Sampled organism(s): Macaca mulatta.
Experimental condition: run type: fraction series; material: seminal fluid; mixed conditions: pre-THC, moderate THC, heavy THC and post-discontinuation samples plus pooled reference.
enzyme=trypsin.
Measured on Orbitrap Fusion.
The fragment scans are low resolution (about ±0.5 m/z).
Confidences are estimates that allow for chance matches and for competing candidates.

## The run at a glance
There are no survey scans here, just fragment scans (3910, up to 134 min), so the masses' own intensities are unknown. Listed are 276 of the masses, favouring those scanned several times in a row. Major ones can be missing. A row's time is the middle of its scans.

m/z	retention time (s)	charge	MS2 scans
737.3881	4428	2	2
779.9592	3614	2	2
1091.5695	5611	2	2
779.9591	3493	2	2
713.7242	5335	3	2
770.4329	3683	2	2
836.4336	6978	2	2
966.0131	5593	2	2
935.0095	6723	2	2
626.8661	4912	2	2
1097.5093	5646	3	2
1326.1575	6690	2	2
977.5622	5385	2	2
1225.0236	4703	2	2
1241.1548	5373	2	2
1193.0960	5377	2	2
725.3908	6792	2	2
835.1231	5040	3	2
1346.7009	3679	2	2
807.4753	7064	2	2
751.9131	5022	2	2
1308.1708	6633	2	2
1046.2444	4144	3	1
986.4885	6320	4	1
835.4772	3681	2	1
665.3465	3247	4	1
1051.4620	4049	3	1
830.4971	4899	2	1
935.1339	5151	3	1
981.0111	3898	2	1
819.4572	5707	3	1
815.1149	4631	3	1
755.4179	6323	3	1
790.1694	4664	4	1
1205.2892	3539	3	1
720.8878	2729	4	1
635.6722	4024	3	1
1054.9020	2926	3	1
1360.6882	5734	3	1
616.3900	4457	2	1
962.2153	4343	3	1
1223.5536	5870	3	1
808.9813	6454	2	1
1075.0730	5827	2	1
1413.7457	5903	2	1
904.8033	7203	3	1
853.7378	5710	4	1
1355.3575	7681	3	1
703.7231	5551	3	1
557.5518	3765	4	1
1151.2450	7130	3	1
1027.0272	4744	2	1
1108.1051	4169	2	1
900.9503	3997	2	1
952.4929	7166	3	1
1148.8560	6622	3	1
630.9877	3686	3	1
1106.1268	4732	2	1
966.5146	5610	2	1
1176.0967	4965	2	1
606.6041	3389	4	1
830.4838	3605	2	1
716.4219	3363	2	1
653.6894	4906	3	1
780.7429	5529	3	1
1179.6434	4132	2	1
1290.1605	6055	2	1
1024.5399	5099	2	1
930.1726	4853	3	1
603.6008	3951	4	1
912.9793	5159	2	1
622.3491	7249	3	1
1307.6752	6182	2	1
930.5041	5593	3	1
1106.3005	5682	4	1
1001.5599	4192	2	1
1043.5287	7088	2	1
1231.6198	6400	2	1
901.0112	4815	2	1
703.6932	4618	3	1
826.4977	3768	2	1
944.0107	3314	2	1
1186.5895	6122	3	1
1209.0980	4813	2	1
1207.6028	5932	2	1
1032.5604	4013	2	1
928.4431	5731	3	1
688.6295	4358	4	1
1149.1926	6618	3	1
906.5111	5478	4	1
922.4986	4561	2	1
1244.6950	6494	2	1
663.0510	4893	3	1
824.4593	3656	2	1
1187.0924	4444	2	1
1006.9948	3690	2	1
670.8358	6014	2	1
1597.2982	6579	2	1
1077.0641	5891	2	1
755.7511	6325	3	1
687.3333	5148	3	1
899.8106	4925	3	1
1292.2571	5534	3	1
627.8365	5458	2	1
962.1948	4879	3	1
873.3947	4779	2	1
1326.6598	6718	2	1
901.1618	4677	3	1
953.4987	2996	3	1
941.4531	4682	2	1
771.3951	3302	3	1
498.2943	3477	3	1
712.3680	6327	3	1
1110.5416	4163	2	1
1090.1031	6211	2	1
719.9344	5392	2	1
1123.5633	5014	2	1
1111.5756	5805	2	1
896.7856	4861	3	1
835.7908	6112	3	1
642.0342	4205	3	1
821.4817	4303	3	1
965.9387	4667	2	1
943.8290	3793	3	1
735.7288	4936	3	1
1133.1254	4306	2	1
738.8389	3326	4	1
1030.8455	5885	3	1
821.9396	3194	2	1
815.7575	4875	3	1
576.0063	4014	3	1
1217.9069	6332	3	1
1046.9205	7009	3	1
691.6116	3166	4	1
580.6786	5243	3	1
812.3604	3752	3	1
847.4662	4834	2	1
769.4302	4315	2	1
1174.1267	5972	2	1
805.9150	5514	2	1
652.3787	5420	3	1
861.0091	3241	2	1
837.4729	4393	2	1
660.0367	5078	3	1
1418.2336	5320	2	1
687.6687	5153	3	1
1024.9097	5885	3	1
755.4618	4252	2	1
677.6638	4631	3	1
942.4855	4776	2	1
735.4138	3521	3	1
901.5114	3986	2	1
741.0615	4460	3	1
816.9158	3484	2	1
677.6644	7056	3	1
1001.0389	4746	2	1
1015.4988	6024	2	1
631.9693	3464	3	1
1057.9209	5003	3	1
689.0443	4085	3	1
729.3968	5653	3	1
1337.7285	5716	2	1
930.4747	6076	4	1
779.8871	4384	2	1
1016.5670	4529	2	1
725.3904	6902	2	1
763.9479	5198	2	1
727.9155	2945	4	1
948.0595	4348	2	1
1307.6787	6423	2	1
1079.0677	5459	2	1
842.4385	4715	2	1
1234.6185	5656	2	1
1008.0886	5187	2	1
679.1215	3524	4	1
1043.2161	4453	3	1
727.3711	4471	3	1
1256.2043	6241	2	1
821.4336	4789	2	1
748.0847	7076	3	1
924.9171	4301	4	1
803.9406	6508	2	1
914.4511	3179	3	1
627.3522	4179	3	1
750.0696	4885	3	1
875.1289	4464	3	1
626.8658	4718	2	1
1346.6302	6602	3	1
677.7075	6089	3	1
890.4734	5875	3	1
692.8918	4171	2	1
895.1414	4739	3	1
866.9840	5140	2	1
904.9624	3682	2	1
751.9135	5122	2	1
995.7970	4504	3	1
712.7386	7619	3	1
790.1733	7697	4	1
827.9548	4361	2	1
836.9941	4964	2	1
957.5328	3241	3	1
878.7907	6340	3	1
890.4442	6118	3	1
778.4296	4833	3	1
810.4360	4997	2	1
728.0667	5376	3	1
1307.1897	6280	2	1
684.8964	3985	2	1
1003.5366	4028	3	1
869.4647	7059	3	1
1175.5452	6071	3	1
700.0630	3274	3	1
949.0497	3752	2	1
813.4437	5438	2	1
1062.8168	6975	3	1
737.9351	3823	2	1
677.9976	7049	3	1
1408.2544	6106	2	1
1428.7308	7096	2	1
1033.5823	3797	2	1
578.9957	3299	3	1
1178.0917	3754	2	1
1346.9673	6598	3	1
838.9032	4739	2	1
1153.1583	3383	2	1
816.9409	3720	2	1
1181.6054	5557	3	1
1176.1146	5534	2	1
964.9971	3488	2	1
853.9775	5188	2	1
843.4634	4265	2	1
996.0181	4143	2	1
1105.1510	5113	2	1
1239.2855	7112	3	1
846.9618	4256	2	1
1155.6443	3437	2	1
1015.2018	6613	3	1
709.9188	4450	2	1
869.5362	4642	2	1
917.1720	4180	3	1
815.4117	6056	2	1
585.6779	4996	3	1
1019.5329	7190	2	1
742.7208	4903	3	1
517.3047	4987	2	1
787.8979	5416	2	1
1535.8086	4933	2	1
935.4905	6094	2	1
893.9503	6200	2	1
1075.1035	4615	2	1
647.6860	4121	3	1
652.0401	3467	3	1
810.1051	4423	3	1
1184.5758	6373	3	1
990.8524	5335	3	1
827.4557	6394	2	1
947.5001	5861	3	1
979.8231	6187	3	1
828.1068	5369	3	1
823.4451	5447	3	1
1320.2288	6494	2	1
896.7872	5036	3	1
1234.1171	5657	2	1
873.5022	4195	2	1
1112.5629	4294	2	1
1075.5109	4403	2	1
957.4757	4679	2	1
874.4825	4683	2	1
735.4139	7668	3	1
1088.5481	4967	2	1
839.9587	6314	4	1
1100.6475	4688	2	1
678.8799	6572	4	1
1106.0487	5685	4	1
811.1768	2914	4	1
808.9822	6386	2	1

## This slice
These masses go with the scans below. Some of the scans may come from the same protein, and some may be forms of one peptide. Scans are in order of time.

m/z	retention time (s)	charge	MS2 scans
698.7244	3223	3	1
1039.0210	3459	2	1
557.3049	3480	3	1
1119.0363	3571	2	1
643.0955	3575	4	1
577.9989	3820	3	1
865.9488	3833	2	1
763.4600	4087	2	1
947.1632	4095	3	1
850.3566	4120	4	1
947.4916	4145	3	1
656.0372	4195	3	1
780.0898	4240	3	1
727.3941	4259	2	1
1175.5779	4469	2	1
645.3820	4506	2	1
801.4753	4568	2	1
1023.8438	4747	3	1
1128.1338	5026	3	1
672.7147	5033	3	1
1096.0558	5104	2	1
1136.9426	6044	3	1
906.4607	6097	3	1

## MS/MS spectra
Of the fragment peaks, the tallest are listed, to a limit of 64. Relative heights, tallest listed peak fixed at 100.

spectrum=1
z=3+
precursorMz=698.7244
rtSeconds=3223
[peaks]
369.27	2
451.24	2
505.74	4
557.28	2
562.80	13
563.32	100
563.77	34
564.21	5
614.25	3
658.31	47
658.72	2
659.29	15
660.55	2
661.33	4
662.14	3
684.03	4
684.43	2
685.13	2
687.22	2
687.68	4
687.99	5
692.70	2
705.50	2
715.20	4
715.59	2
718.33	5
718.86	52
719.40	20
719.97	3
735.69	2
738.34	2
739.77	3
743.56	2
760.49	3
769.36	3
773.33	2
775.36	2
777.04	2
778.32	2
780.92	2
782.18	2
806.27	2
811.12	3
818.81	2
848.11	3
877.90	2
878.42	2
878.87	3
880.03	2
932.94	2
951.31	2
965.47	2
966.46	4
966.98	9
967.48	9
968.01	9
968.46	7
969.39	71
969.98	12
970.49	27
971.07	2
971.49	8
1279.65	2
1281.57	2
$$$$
Top candidate: [+304.2071]-K[+304.2071]C[+57.0215]LDPVDTPSPTR
ID confidence: firm
Fragment assignments: [(557.28, "y(5)"), (658.31, "y(6)"), (773.33, "y(7)"), (969.39, "y(9)"), (369.27, "b(1)^2+"), (505.74, "b(3)^2+"), (563.32, "b(4)^2+"), (661.33, "b(6)^2+"), (718.86, "b(7)^2+"), (769.36, "b(8)^2+")]

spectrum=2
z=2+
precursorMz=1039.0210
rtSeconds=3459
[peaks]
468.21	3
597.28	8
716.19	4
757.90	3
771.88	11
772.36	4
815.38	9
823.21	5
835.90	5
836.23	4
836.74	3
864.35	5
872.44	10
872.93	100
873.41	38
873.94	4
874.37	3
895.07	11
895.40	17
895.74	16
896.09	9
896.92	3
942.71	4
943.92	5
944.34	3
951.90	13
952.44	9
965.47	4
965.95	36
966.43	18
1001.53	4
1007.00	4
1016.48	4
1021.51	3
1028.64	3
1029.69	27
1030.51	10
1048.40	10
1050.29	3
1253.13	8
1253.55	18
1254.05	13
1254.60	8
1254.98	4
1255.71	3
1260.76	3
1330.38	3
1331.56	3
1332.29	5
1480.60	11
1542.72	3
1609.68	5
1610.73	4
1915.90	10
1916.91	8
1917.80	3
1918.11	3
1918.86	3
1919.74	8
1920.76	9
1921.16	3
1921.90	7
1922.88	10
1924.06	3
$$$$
Top candidate: [+304.2071]-YEK[+304.2071]PQC[+57.0215]QSDWQ
ID confidence: firm
Fragment assignments: [(823.21, "y(6)"), (1048.40, "y(8)"), (1480.60, "y(9)"), (1609.68, "y(10)"), (468.21, "b(1)"), (597.28, "b(2)"), (1029.69, "b(3)"), (1542.72, "b(7)"), (771.88, "b(7)^2+"), (815.38, "b(8)^2+"), (872.93, "b(9)^2+"), (965.95, "b(10)^2+"), (1001.53, "a(3)"), (1030.51, "b(3) isotope"), (1610.73, "y(10) isotope")]

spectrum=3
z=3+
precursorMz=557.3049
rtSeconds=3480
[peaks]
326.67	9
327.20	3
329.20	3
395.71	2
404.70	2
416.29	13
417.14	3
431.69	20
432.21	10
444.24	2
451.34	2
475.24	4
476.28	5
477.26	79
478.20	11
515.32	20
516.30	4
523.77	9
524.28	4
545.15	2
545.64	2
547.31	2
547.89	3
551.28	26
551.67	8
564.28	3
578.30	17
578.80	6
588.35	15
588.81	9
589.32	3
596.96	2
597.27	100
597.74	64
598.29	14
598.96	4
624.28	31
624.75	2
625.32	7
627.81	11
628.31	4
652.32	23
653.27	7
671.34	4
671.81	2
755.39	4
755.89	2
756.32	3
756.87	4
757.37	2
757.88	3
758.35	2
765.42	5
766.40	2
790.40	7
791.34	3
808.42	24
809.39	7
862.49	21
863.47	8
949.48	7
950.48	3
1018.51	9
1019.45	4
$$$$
Top candidate: [+304.2071]-GDFPSPIHVSGPR
ID confidence: firm
Fragment assignments: [(329.20, "y(3)"), (416.29, "y(4)"), (515.32, "y(5)"), (652.32, "y(6)"), (326.67, "y(6)^2+"), (765.42, "y(7)"), (862.49, "y(8)"), (431.69, "y(8)^2+"), (949.48, "y(9)"), (475.24, "y(9)^2+"), (523.77, "y(10)^2+"), (597.27, "y(11)^2+"), (477.26, "b(2)"), (624.28, "b(3)"), (808.42, "b(5)"), (1018.51, "b(7)"), (578.30, "b(8)^2+"), (627.81, "b(9)^2+"), (671.34, "b(10)^2+"), (588.35, "y(11)-18^2+"), (790.40, "b(5)-18"), (551.28, "prec-18^3+"), (417.14, "y(4) isotope"), (478.20, "b(2) isotope"), (516.30, "y(5) isotope"), (653.27, "y(6) isotope"), (766.40, "y(7) isotope"), (791.34, "b(5)-18 isotope"), (809.39, "b(5) isotope"), (863.47, "y(8) isotope"), (950.48, "y(9) isotope"), (1019.45, "b(7) isotope")]

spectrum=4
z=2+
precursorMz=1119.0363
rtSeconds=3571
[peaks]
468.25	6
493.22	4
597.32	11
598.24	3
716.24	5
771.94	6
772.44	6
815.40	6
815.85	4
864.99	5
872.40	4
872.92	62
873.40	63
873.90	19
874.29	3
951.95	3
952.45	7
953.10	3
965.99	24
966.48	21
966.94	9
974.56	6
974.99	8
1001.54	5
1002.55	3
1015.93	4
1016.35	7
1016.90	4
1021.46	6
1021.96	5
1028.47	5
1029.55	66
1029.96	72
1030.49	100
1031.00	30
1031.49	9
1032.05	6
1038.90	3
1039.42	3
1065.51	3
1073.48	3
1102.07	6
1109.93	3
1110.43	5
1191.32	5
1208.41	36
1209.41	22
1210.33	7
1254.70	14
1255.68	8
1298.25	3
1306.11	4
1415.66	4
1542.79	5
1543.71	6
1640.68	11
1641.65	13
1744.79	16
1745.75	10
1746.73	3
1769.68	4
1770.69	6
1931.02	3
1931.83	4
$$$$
Relative to scan 2, this peptide measures about 160.03 Da heavier. Recurring here: scan 2's b(1), b(2), b(3), b(7), b(8)^2+, b(9)^2+ and b(10)^2+. Moved by the same mass: that scan's y(8) to 1208.41 (y(9) here), y(9) to 1640.68 (y(10) here), y(10) to 1769.68 (y(11) here).
Top candidate: [+304.2071]-YEK[+304.2071]PQC[+57.0215]QSDWQC[+57.0215]
ID confidence: firm
Fragment assignments: [(493.22, "y(3)"), (1208.41, "y(9)"), (1640.68, "y(10)"), (1769.68, "y(11)"), (468.25, "b(1)"), (597.32, "b(2)"), (1029.55, "b(3)"), (1254.70, "b(5)"), (1542.79, "b(7)"), (815.40, "b(8)^2+"), (1744.79, "b(9)"), (873.40, "b(9)^2+"), (1931.02, "b(10)"), (965.99, "b(10)^2+"), (1030.49, "b(11)^2+"), (1191.32, "y(9)-17"), (1001.54, "a(3)"), (1109.93, "prec-18^2+"), (598.24, "b(2) isotope"), (1209.41, "y(9) isotope"), (1255.68, "b(5) isotope"), (1543.71, "b(7) isotope"), (1641.65, "y(10) isotope"), (1745.75, "b(9) isotope"), (1770.69, "y(11) isotope"), (1931.83, "b(10) isotope")]

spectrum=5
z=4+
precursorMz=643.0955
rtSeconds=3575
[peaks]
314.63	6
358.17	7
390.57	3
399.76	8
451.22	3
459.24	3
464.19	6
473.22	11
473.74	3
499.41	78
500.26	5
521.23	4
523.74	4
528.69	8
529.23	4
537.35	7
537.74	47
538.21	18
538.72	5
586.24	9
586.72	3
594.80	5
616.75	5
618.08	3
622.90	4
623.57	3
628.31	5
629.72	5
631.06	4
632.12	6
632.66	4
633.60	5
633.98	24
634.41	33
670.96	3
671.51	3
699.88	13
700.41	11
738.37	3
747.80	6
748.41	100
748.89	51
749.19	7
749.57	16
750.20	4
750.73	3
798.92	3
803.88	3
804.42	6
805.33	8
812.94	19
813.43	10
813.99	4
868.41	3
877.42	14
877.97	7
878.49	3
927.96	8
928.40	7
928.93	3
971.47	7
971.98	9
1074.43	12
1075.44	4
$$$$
Top candidate: [+304.2071]-GHESTEEPPLFSSYK[+304.2071]PR
ID confidence: firm
Fragment assignments: [(699.88, "y(9)^2+"), (748.41, "y(10)^2+"), (812.94, "y(11)^2+"), (877.42, "y(12)^2+"), (927.96, "y(13)^2+"), (971.98, "y(14)^2+"), (628.31, "b(3)"), (473.22, "b(6)^2+"), (1074.43, "b(7)"), (537.74, "b(7)^2+"), (586.24, "b(8)^2+"), (634.41, "b(9)^2+"), (499.41, "b(2) or y(10)^3+"), (1075.44, "b(7) isotope")]

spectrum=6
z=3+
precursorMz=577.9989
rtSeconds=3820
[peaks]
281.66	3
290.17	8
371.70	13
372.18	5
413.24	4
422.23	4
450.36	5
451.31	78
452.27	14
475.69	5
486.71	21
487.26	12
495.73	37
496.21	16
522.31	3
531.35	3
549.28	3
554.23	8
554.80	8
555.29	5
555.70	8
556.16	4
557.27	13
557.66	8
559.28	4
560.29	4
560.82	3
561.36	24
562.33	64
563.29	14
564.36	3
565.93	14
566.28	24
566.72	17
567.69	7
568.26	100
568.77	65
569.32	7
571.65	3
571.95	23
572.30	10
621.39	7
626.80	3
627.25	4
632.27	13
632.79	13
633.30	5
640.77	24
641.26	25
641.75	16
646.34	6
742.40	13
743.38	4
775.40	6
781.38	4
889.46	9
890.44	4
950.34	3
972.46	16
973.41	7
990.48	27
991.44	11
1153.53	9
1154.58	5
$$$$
Top candidate: [+304.2071]-IIDENTYQK[+304.2071]
ID confidence: firm
Fragment assignments: [(451.31, "y(1)"), (290.17, "y(2)^2+"), (742.40, "y(3)"), (371.70, "y(3)^2+"), (422.23, "y(4)^2+"), (531.35, "b(2)"), (646.34, "b(3)"), (775.40, "b(4)"), (889.46, "b(5)"), (990.48, "b(6)"), (495.73, "b(6)^2+"), (1153.53, "b(7)"), (641.26, "b(8)^2+"), (561.36, "y(2)-18"), (562.33, "y(2)-17"), (972.46, "b(6)-18"), (486.71, "b(6)-18^2+"), (568.26, "b(7)-18^2+"), (632.27, "b(8)-18^2+"), (571.95, "prec-18^3+"), (452.27, "y(1) isotope"), (563.29, "y(2)-17 isotope"), (743.38, "y(3) isotope"), (890.44, "b(5) isotope"), (973.41, "b(6)-18 isotope"), (991.44, "b(6) isotope"), (1154.58, "b(7) isotope")]

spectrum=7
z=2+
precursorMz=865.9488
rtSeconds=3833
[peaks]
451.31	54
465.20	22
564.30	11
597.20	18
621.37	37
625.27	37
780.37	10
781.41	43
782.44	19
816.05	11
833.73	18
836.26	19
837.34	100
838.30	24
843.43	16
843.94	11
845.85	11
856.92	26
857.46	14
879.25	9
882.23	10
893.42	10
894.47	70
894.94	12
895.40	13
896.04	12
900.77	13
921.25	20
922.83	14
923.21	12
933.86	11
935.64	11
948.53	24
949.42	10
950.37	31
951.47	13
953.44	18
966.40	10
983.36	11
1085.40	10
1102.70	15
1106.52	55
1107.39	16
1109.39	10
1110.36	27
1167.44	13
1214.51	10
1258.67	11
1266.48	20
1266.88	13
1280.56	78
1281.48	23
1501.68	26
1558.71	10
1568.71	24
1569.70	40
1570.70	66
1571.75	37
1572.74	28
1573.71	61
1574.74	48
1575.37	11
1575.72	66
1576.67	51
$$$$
Top candidate: [+304.2071]-C[+57.0215]C[+57.0215]PDIC[+57.0215]GIK[+304.2071]
ID confidence: firm
Fragment assignments: [(451.31, "y(1)"), (564.30, "y(2)"), (621.37, "y(3)"), (781.41, "y(4)"), (894.47, "y(5)"), (1106.52, "y(7)"), (1266.48, "y(8)"), (465.20, "b(1)"), (625.27, "b(2)"), (837.34, "b(4)"), (950.37, "b(5)"), (1110.36, "b(6)"), (1167.44, "b(7)"), (1280.56, "b(8)"), (597.20, "a(2)"), (856.92, "prec-18^2+"), (782.44, "y(4) isotope"), (838.30, "b(4) isotope"), (951.47, "b(5) isotope"), (1107.39, "y(7) isotope"), (1281.48, "b(8) isotope")]

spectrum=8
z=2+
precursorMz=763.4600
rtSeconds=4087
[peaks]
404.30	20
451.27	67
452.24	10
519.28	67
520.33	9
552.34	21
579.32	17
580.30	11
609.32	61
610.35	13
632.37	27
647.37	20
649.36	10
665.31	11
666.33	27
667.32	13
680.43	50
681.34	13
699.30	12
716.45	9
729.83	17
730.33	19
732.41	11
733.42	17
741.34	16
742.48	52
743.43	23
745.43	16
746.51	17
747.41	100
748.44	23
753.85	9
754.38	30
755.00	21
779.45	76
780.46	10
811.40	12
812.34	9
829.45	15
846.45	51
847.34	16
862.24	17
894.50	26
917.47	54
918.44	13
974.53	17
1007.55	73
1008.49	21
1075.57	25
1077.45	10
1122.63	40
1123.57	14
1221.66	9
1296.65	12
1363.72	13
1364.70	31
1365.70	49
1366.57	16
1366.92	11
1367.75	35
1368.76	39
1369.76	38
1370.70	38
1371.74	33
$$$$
Top candidate: [+304.2071]-VDLDVAGTK[+304.2071]
ID confidence: firm
Fragment assignments: [(451.27, "y(1)"), (552.34, "y(2)"), (609.32, "y(3)"), (680.43, "y(4)"), (779.45, "y(5)"), (894.50, "y(6)"), (1007.55, "y(7)"), (1122.63, "y(8)"), (404.30, "b(1)"), (519.28, "b(2)"), (632.37, "b(3)"), (747.41, "b(4)"), (846.45, "b(5)"), (917.47, "b(6)"), (974.53, "b(7)"), (1075.57, "b(8)"), (754.38, "prec-18^2+"), (452.24, "y(1) isotope"), (520.33, "b(2) isotope"), (610.35, "y(3) isotope"), (681.34, "y(4) isotope"), (748.44, "b(4) isotope"), (780.46, "y(5) isotope"), (847.34, "b(5) isotope"), (918.44, "b(6) isotope"), (1008.49, "y(7) isotope"), (1123.57, "y(8) isotope")]

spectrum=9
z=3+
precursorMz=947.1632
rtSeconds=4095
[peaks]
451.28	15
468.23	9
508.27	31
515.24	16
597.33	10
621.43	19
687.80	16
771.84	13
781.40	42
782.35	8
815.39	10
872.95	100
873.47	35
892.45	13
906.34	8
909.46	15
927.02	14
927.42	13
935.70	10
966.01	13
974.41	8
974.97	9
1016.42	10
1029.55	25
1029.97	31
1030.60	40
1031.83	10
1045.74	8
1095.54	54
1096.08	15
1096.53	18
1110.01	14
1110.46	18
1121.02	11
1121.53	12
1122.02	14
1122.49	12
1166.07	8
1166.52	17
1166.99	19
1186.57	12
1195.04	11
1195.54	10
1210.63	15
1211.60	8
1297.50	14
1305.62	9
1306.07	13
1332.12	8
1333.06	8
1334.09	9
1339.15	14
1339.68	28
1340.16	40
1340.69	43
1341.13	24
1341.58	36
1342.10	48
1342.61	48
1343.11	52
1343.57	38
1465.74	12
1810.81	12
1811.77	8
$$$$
Compared with scan 4, this peptide measures about 602.41 Da heavier. Shared peaks include scan 4's b(1), b(2), b(3), b(8)^2+, b(9)^2+ and b(10)^2+. Shifted by that mass: that scan's y(3) to 1095.54 (y(6) here), y(9) to 1810.81 (y(12) here).
Top candidate: [+304.2071]-YEK[+304.2071]PQC[+57.0215]QSDWQC[+57.0215]LGK[+304.2071]
ID confidence: firm
Fragment assignments: [(451.28, "y(1)"), (508.27, "y(2)"), (621.43, "y(3)"), (781.40, "y(4)"), (909.46, "y(5)"), (1095.54, "y(6)"), (1210.63, "y(7)"), (1297.50, "y(8)"), (1810.81, "y(12)"), (906.34, "y(12)^2+"), (1122.02, "y(13)^2+"), (468.23, "b(1)"), (597.33, "b(2)"), (1029.55, "b(3)"), (515.24, "b(3)^2+"), (771.84, "b(7)^2+"), (815.39, "b(8)^2+"), (872.95, "b(9)^2+"), (966.01, "b(10)^2+"), (1029.97, "b(11)^2+"), (1110.46, "b(12)^2+"), (1166.99, "b(13)^2+"), (1195.04, "b(14)^2+"), (892.45, "y(5)-17"), (782.35, "y(4) isotope"), (1211.60, "y(7) isotope"), (1811.77, "y(12) isotope")]

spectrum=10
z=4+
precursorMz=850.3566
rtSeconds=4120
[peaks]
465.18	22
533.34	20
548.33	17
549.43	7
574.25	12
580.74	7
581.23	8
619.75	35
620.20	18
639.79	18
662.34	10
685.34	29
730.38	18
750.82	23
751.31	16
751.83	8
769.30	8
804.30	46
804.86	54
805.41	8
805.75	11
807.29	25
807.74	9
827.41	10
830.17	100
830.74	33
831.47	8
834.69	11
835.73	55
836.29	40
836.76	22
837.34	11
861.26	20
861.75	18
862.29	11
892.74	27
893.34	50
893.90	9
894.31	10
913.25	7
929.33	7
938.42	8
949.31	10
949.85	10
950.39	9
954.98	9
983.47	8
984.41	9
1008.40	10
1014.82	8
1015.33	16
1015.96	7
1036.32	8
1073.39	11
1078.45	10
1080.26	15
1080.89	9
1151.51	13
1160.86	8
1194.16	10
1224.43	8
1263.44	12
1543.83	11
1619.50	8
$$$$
Top candidate: [+304.2071]-C[+57.0215]PPAYGQC[+57.0215]MMLNPPNYC[+57.0215]EM[+15.9949]DGQC[+57.0215]ER
ID confidence: good
Fragment assignments: [(836.29, "y(13)^2+"), (949.85, "y(15)^2+"), (1015.33, "y(16)^2+"), (1080.89, "y(17)^2+"), (1160.86, "y(18)^2+"), (465.18, "b(1)"), (730.38, "b(4)"), (1078.45, "b(7)"), (619.75, "b(8)^2+"), (913.25, "b(13)^2+"), (574.25, "y(4)-18"), (827.41, "y(13)-18^2+"), (893.34, "b(5) or y(14)^2+")]

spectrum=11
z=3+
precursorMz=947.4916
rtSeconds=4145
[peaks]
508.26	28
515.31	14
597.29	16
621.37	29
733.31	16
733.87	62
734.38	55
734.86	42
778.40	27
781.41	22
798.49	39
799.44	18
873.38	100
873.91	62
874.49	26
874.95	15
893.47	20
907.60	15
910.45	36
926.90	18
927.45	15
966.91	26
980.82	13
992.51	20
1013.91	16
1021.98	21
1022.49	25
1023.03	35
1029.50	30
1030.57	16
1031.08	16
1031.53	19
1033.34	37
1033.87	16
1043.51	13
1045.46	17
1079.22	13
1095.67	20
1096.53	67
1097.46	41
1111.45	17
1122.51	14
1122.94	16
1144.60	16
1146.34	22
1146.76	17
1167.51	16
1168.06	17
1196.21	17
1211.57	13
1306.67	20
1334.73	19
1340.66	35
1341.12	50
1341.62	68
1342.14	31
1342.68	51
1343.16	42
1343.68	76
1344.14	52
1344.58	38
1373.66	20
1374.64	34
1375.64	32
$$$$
Relative to scan 9, the neutral mass is about 0.99 Da heavier. Shared peaks include that scan's b(2), b(3), b(3)^2+, b(9)^2+, y(2), y(3), y(4) and y(13)^2+.
Top candidate: [+304.2071]-YEK[+304.2071]PQC[+57.0215]QSDWQ[+0.9840]C[+57.0215]LGK[+304.2071]
ID confidence: good
Fragment assignments: [(508.26, "y(2)"), (621.37, "y(3)"), (781.41, "y(4)"), (910.45, "y(5)"), (1096.53, "y(6)"), (1211.57, "y(7)"), (1122.51, "y(13)^2+"), (597.29, "b(2)"), (1029.50, "b(3)"), (515.31, "b(3)^2+"), (873.38, "b(9)^2+"), (1167.51, "b(13)^2+"), (893.47, "y(5)-17"), (1097.46, "y(6) isotope")]

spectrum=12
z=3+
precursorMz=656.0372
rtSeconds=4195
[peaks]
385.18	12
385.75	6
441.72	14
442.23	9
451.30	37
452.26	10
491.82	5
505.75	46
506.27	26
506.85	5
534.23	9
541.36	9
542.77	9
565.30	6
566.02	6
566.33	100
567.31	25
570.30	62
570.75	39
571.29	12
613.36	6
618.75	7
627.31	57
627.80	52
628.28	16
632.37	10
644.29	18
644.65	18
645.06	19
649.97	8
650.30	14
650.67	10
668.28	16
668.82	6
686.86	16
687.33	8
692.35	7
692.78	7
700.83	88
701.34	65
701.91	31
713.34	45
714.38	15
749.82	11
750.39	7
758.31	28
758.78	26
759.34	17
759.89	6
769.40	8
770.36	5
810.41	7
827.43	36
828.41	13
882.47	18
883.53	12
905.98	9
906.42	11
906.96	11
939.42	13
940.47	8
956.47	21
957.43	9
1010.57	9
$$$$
Top candidate: [+304.2071]-HVLDLQENFDK[+304.2071]
ID confidence: firm
Fragment assignments: [(451.30, "y(1)"), (566.33, "y(2)"), (713.34, "y(3)"), (827.43, "y(4)"), (956.47, "y(5)"), (542.77, "y(6)^2+"), (442.23, "b(1)"), (541.36, "b(2)"), (769.40, "b(4)"), (385.18, "b(4)^2+"), (882.47, "b(5)"), (441.72, "b(5)^2+"), (1010.57, "b(6)"), (505.75, "b(6)^2+"), (570.30, "b(7)^2+"), (627.31, "b(8)^2+"), (700.83, "b(9)^2+"), (758.31, "b(10)^2+"), (810.41, "y(4)-17"), (939.42, "y(5)-17"), (650.30, "prec-18^3+"), (452.26, "y(1) isotope"), (567.31, "y(2) isotope"), (714.38, "y(3) isotope"), (828.41, "y(4) isotope"), (883.53, "b(5) isotope"), (940.47, "y(5)-17 isotope"), (957.43, "y(5) isotope")]

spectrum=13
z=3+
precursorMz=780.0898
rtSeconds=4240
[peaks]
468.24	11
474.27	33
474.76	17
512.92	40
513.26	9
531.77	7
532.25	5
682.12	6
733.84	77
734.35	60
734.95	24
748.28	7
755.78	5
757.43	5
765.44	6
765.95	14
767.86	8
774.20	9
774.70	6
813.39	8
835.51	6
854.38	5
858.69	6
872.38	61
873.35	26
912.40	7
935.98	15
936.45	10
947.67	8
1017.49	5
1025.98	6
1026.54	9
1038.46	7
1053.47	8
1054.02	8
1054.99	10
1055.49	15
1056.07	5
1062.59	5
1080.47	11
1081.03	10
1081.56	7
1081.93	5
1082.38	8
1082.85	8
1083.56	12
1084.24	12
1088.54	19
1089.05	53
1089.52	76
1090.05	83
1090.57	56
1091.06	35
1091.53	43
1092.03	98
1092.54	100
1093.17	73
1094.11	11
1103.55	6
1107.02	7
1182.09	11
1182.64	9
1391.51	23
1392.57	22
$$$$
Top candidate: [+304.2071]-YTTSDFQEDK[+304.2071]LNIR
ID confidence: firm
Fragment assignments: [(947.67, "y(5)"), (474.27, "y(5)^2+"), (1062.59, "y(6)"), (733.84, "y(9)^2+"), (935.98, "y(13)^2+"), (468.24, "b(1)"), (757.43, "b(4)"), (872.38, "b(5)"), (1391.51, "b(9)"), (912.40, "b(10)^2+"), (1025.98, "b(12)^2+"), (1082.85, "b(13)^2+"), (854.38, "b(5)-18"), (774.20, "prec-18^3+"), (873.35, "b(5) isotope"), (1392.57, "b(9) isotope")]

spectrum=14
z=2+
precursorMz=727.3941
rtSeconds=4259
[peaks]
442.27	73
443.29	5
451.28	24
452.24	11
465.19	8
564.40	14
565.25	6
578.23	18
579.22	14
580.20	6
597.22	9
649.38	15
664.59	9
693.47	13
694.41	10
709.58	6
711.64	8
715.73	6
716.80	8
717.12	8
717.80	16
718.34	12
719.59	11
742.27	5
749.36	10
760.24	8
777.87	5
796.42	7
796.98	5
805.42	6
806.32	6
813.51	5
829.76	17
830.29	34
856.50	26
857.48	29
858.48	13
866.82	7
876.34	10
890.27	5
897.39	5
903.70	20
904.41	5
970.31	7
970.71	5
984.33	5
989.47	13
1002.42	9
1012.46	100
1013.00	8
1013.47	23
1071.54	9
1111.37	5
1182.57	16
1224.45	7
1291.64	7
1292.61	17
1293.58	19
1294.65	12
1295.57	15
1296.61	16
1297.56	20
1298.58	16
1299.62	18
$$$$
Top candidate: [+304.2071]-C[+57.0215]LAFTDVAPR
ID confidence: firm
Fragment assignments: [(442.27, "y(4)"), (805.42, "y(7)"), (876.34, "y(8)"), (989.47, "y(9)"), (465.19, "b(1)"), (578.23, "b(2)"), (649.38, "b(3)"), (796.42, "b(4)"), (897.39, "b(5)"), (1012.46, "b(6)"), (1182.57, "b(8)"), (718.34, "prec-18^2+"), (443.29, "y(4) isotope")]

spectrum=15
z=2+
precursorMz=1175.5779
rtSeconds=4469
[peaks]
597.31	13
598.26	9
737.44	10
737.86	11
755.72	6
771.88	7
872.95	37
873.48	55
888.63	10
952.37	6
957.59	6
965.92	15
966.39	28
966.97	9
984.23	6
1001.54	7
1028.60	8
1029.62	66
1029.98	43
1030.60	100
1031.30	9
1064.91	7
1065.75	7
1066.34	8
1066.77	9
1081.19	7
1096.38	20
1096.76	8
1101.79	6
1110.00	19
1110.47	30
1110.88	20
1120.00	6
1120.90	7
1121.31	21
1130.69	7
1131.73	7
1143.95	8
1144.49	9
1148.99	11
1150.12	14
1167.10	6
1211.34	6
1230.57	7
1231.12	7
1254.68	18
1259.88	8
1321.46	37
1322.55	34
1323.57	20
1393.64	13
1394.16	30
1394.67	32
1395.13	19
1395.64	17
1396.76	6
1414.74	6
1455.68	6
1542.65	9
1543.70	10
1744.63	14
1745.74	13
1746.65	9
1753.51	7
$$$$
Compared with scan 4, the neutral mass is about 113.08 Da heavier. Recurring here: scan 4's b(2), b(3), b(5), b(7), b(9)^2+ and b(10)^2+. Shifted by that mass: scan 4's y(9) to 1321.46 (y(10) here).
Top candidate: [+304.2071]-YEK[+304.2071]PQC[+57.0215]QSDWQC[+57.0215]L
ID confidence: firm
Fragment assignments: [(1096.38, "y(8)"), (1321.46, "y(10)"), (597.31, "b(2)"), (1029.62, "b(3)"), (1254.68, "b(5)"), (1414.74, "b(6)"), (1542.65, "b(7)"), (771.88, "b(7)^2+"), (872.95, "b(9)^2+"), (965.92, "b(10)^2+"), (1029.98, "b(11)^2+"), (1110.00, "b(12)^2+"), (1001.54, "a(3)"), (1322.55, "y(10) isotope"), (1543.70, "b(7) isotope")]

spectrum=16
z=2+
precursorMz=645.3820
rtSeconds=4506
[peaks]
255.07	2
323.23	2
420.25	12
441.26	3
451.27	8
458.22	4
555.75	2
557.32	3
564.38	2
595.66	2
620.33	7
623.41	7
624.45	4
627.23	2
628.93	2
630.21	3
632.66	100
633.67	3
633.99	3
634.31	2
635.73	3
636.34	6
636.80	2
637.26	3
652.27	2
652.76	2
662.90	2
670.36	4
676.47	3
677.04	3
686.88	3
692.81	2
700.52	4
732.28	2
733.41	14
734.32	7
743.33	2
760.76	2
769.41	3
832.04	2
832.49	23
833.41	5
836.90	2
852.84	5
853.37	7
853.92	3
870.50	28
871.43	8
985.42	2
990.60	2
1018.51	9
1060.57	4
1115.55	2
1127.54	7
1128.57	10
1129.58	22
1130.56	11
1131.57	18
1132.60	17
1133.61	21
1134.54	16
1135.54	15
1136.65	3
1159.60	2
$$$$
Top candidate: [+304.2071]-DTVIVWPR
ID confidence: firm
Fragment assignments: [(458.22, "y(3)"), (557.32, "y(4)"), (670.36, "y(5)"), (769.41, "y(6)"), (870.50, "y(7)"), (420.25, "b(1)"), (620.33, "b(3)"), (733.41, "b(4)"), (832.49, "b(5)"), (1018.51, "b(6)"), (1115.55, "b(7)"), (255.07, "y(2)-17"), (441.26, "y(3)-17"), (636.34, "prec-18^2+"), (734.32, "b(4) isotope"), (833.41, "b(5) isotope"), (871.43, "y(7) isotope")]

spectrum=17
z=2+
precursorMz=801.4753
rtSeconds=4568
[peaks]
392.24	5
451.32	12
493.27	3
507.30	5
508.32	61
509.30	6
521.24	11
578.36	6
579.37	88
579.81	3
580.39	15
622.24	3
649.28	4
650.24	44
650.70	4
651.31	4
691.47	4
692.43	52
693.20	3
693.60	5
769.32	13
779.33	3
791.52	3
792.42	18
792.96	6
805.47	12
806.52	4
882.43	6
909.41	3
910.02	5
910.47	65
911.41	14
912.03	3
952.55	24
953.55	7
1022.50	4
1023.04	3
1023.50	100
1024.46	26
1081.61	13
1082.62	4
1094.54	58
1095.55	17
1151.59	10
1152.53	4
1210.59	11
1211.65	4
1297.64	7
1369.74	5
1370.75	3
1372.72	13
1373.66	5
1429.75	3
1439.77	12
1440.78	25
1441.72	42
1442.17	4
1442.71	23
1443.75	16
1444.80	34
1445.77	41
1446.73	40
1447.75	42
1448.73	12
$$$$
Top candidate: [+304.2071]-SEEFLIAGK[+304.2071]
ID confidence: firm
Fragment assignments: [(451.32, "y(1)"), (508.32, "y(2)"), (579.37, "y(3)"), (692.43, "y(4)"), (805.47, "y(5)"), (952.55, "y(6)"), (1081.61, "y(7)"), (1210.59, "y(8)"), (392.24, "b(1)"), (521.24, "b(2)"), (650.24, "b(3)"), (910.47, "b(5)"), (1023.50, "b(6)"), (1094.54, "b(7)"), (1151.59, "b(8)"), (779.33, "b(4)-18"), (493.27, "a(2)"), (622.24, "a(3)"), (769.32, "a(4)"), (882.43, "a(5)"), (792.42, "prec-18^2+"), (509.30, "y(2) isotope"), (806.52, "y(5) isotope"), (911.41, "b(5) isotope"), (953.55, "y(6) isotope"), (1024.46, "b(6) isotope"), (1082.62, "y(7) isotope"), (1095.55, "b(7) isotope"), (1152.53, "b(8) isotope"), (1211.65, "y(8) isotope")]

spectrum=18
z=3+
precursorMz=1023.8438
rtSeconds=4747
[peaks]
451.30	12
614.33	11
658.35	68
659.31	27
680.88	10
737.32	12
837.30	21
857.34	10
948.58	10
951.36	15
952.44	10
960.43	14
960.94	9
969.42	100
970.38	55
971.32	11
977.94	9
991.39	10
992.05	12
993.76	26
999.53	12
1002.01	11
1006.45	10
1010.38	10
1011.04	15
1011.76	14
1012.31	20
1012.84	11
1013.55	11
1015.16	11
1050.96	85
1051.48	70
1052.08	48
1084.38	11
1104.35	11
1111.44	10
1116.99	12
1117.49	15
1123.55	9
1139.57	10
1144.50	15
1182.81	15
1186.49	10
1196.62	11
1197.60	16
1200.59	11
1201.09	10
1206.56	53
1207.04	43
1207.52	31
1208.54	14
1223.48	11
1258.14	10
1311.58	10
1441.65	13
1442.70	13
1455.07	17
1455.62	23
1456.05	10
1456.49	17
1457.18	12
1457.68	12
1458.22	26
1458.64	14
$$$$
Compared with scan 1, this peptide measures about 975.36 Da heavier. Shared peaks include that scan's y(6) and y(9). Shifted by that mass, divided by the ion's charge: that scan's b(3)^2+ to 993.76 (b(11)^2+ here), b(4)^2+ to 1050.96 (b(12)^2+ here), b(7)^2+ to 1206.56 (b(15)^2+ here).
Top candidate: [+304.2071]-C[+57.0215]C[+57.0215]PDIC[+57.0215]GIK[+304.2071]C[+57.0215]LDPVDTPSPTR
ID confidence: good
Fragment assignments: [(658.35, "y(6)"), (969.42, "y(9)"), (1084.38, "y(10)"), (1197.60, "y(11)"), (1117.49, "y(17)^2+"), (1223.48, "y(19)^2+"), (837.30, "b(4)"), (993.76, "b(11)^2+"), (1050.96, "b(12)^2+"), (1206.56, "b(15)^2+"), (659.31, "y(6) isotope"), (970.38, "y(9) isotope")]

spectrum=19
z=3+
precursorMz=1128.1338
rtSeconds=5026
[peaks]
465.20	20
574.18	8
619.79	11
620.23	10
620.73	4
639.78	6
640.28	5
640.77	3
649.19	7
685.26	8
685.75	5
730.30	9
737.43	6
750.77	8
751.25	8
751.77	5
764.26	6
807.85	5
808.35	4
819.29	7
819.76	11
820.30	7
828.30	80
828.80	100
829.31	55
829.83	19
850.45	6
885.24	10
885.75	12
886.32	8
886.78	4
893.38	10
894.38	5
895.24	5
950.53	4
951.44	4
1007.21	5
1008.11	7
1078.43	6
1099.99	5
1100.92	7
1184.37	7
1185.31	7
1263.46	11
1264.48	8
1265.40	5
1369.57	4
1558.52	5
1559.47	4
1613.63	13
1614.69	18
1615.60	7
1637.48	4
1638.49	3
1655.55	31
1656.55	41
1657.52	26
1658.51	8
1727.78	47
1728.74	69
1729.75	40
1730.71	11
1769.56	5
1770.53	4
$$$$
Against scan 10, this peptide measures about 16.02 Da lighter. Recurring here: that scan's b(1), b(4), b(7) and b(8)^2+.
Top candidate: [+304.2071]-C[+57.0215]PPAYGQC[+57.0215]MMLNPPNYC[+57.0215]EMDGQC[+57.0215]ER
ID confidence: firm
Fragment assignments: [(649.19, "y(5)"), (764.26, "y(6)"), (895.24, "y(7)"), (1184.37, "y(9)"), (1558.52, "y(12)"), (1655.55, "y(13)"), (828.80, "y(13)^2+"), (1769.56, "y(14)"), (885.75, "y(14)^2+"), (465.20, "b(1)"), (730.30, "b(4)"), (893.38, "b(5)"), (950.53, "b(6)"), (1078.43, "b(7)"), (619.79, "b(8)^2+"), (1369.57, "b(9)"), (685.26, "b(9)^2+"), (750.77, "b(10)^2+"), (1613.63, "b(11)"), (1727.78, "b(12)"), (1099.99, "b(16)^2+"), (574.18, "y(4)-18"), (819.29, "y(13)-18^2+"), (894.38, "b(5) isotope"), (1559.47, "y(12) isotope"), (1770.53, "y(14) isotope")]

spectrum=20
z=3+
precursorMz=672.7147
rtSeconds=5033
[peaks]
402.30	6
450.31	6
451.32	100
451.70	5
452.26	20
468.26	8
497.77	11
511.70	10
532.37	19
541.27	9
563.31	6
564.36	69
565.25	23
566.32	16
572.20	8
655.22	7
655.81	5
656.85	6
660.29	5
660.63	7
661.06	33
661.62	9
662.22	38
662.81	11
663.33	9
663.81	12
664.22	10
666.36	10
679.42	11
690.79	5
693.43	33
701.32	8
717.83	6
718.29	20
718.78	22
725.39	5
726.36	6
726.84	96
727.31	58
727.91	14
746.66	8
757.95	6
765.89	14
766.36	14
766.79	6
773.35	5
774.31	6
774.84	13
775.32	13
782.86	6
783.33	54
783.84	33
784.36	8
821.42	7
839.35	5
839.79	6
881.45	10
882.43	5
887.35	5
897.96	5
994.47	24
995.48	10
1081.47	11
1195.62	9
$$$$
Top candidate: [+304.2071]-AGVFSDLSNQELK[+304.2071]
ID confidence: firm
Fragment assignments: [(451.32, "y(1)"), (564.36, "y(2)"), (693.43, "y(3)"), (821.42, "y(4)"), (468.26, "y(5)^2+"), (511.70, "y(6)^2+"), (679.42, "b(4)"), (766.36, "b(5)"), (881.45, "b(6)"), (994.47, "b(7)"), (497.77, "b(7)^2+"), (1081.47, "b(8)"), (541.27, "b(8)^2+"), (1195.62, "b(9)"), (662.22, "b(10)^2+"), (726.84, "b(11)^2+"), (783.33, "b(12)^2+"), (660.29, "y(9)-18^2+"), (717.83, "b(11)-18^2+"), (532.37, "b(3) or b(8)-18^2+"), (565.25, "y(2) isotope"), (882.43, "b(6) isotope"), (995.48, "b(7) isotope")]

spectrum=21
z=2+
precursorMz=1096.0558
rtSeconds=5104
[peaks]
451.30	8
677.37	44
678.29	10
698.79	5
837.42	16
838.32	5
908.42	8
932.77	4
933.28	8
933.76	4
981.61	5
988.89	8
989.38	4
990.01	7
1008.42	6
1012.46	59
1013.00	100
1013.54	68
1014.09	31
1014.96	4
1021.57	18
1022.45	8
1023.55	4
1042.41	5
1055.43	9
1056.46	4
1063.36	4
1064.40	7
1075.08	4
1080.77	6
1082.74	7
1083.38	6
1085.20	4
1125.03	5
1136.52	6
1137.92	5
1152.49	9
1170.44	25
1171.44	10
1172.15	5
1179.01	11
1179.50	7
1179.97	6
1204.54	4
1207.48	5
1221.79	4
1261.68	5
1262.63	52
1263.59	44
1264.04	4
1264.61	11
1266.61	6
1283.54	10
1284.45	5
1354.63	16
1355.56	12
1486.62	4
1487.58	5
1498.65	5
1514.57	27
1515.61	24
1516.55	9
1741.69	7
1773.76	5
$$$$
Top candidate: [+304.2071]-LSGDC[+57.0215]FADLAC[+57.0215]PEK[+304.2071]
ID confidence: firm
Fragment assignments: [(451.30, "y(1)"), (908.42, "y(5)"), (1021.57, "y(6)"), (1136.52, "y(7)"), (1207.48, "y(8)"), (1773.76, "y(13)"), (1055.43, "b(7)"), (1170.44, "b(8)"), (1283.54, "b(9)"), (1152.49, "b(8)-18"), (1486.62, "a(11)"), (677.37, "y(3) or b(4)"), (837.42, "y(4) or b(5)"), (1354.63, "y(9) or b(10)"), (1514.57, "b(11) or y(10)"), (1022.45, "y(6) isotope"), (1056.46, "b(7) isotope"), (1171.44, "b(8) isotope"), (1284.45, "b(9) isotope")]

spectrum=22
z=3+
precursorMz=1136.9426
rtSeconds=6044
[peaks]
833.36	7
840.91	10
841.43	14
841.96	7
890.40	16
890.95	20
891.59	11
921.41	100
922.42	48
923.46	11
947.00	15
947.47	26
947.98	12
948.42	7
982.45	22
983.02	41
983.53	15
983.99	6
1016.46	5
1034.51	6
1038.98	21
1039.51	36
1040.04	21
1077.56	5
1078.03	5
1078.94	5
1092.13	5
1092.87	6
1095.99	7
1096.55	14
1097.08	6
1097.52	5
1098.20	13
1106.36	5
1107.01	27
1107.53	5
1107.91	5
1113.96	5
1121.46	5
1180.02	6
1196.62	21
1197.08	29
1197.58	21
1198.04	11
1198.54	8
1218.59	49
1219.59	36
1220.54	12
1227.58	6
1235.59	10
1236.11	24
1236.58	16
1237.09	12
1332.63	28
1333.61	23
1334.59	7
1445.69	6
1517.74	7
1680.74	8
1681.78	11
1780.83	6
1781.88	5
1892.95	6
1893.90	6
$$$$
Top candidate: [+304.2071]-SQVTLNNNGYDGIVIAINPSIPEDEK[+304.2071]
ID confidence: good
Fragment assignments: [(921.41, "y(5)"), (1034.51, "y(6)"), (1121.46, "y(7)"), (1218.59, "y(8)"), (1332.63, "y(9)"), (1445.69, "y(10)"), (833.36, "b(5)"), (947.47, "b(6)"), (1680.74, "b(13)"), (841.43, "b(13)^2+"), (890.95, "b(14)^2+"), (1892.95, "b(15)"), (947.00, "b(15)^2+"), (983.02, "b(16)^2+"), (1039.51, "b(17)^2+"), (1096.55, "b(18)^2+"), (1016.46, "y(6)-18"), (1235.59, "b(21)-18^2+"), (922.42, "y(5) isotope"), (1219.59, "y(8) isotope"), (1333.61, "y(9) isotope"), (1893.90, "b(15) isotope")]

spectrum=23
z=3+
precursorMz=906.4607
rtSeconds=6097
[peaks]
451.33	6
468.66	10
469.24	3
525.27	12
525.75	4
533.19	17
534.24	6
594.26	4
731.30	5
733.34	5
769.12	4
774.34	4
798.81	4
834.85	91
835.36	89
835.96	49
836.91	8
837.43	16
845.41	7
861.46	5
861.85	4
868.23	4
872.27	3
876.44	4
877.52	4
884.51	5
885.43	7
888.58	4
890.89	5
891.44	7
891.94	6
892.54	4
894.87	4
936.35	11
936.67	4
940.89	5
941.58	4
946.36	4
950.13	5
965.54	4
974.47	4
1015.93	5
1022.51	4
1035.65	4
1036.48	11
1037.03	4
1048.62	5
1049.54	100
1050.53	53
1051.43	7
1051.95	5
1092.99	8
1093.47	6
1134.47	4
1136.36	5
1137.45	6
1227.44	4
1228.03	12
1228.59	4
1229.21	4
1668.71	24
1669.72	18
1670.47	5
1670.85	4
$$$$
Top candidate: [+304.2071]-SMADQVLPPGWQEEQAITWAR
ID confidence: good
Fragment assignments: [(533.19, "y(4)"), (845.41, "y(7)"), (974.47, "y(8)"), (1668.71, "y(14)"), (834.85, "y(14)^2+"), (891.44, "y(15)^2+"), (940.89, "y(16)^2+"), (594.26, "b(3)"), (837.43, "b(5)"), (936.35, "b(6)"), (468.66, "b(6)^2+"), (1049.54, "b(7)"), (525.27, "b(7)^2+"), (1036.48, "b(16)^2+"), (1092.99, "b(17)^2+"), (798.81, "b(12)-18^2+"), (1134.47, "b(18)-18^2+"), (1228.03, "b(19)-18^2+ or b(19)-17^2+"), (534.24, "y(4) isotope"), (1050.53, "b(7) isotope"), (1669.72, "y(14) isotope")]

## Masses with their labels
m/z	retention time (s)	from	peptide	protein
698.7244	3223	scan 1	[+304.2071]-K[+304.2071]C[+57.0215]LDPVDTPSPTR	SLPI
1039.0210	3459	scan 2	[+304.2071]-YEK[+304.2071]PQC[+57.0215]QSDWQ	SLPI
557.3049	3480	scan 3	[+304.2071]-GDFPSPIHVSGPR	Amine oxidase (G7MNG0)
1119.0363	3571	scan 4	[+304.2071]-YEK[+304.2071]PQC[+57.0215]QSDWQC[+57.0215]	SLPI
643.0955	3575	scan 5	[+304.2071]-GHESTEEPPLFSSYK[+304.2071]PR	Amine oxidase (G7MNG0)
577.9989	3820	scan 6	[+304.2071]-IIDENTYQK[+304.2071]	VWFA domain-containing protein (F6Q2F7)
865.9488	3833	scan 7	[+304.2071]-C[+57.0215]C[+57.0215]PDIC[+57.0215]GIK[+304.2071]	SLPI
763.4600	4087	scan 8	[+304.2071]-VDLDVAGTK[+304.2071]	Amine oxidase (G7MNG0)
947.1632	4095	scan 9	[+304.2071]-YEK[+304.2071]PQC[+57.0215]QSDWQC[+57.0215]LGK[+304.2071]	SLPI
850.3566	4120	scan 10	[+304.2071]-C[+57.0215]PPAYGQC[+57.0215]MMLNPPNYC[+57.0215]EM[+15.9949]DGQC[+57.0215]ER	SLPI
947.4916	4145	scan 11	[+304.2071]-YEK[+304.2071]PQC[+57.0215]QSDWQ[+0.9840]C[+57.0215]LGK[+304.2071]	SLPI
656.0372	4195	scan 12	[+304.2071]-HVLDLQENFDK[+304.2071]	VWFA domain-containing protein (F6Q2F7)
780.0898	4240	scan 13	[+304.2071]-YTTSDFQEDK[+304.2071]LNIR	VWFA domain-containing protein (F6Q2F7)
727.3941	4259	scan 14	[+304.2071]-C[+57.0215]LAFTDVAPR	Amine oxidase (G7MNG0)
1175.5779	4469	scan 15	[+304.2071]-YEK[+304.2071]PQC[+57.0215]QSDWQC[+57.0215]L	SLPI
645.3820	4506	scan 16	[+304.2071]-DTVIVWPR	Amine oxidase (G7MNG0)
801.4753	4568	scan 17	[+304.2071]-SEEFLIAGK[+304.2071]	TIMP1
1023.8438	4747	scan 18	[+304.2071]-C[+57.0215]C[+57.0215]PDIC[+57.0215]GIK[+304.2071]C[+57.0215]LDPVDTPSPTR	SLPI
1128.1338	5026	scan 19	[+304.2071]-C[+57.0215]PPAYGQC[+57.0215]MMLNPPNYC[+57.0215]EMDGQC[+57.0215]ER	SLPI
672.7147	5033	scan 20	[+304.2071]-AGVFSDLSNQELK[+304.2071]	Amine oxidase (G7MNG0)
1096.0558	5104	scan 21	[+304.2071]-LSGDC[+57.0215]FADLAC[+57.0215]PEK[+304.2071]	SLIT2
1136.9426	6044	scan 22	[+304.2071]-SQVTLNNNGYDGIVIAINPSIPEDEK[+304.2071]	VWFA domain-containing protein (F6Q2F7)
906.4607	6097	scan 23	[+304.2071]-SMADQVLPPGWQEEQAITWAR	Amine oxidase (G7MNG0)

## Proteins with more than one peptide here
- Scans 1, 2, 4, 7, 9, 10, 11, 15, 18 and 19: 8 peptides of WAP four-disulfide core domain protein 5 (SLPI, A0A5F7ZQ54). These scans cover residues 46-60, 63-83 and 89-113 of its 132 residues.
- Scans 3, 5, 8, 14, 16, 20 and 23: 7 peptides of Amine oxidase (EGK_14339, G7MNG0). These scans cover residues 34-46, 185-194, 276-305, 522-530, 603-623 and 716-723 of its 755 residues.
- Scans 6, 12, 13 and 22: 4 peptides of VWFA domain-containing protein (LOC715292, F6Q2F7). These scans cover residues 63-88, 406-414, 582-595 and 842-852 of its 944 residues.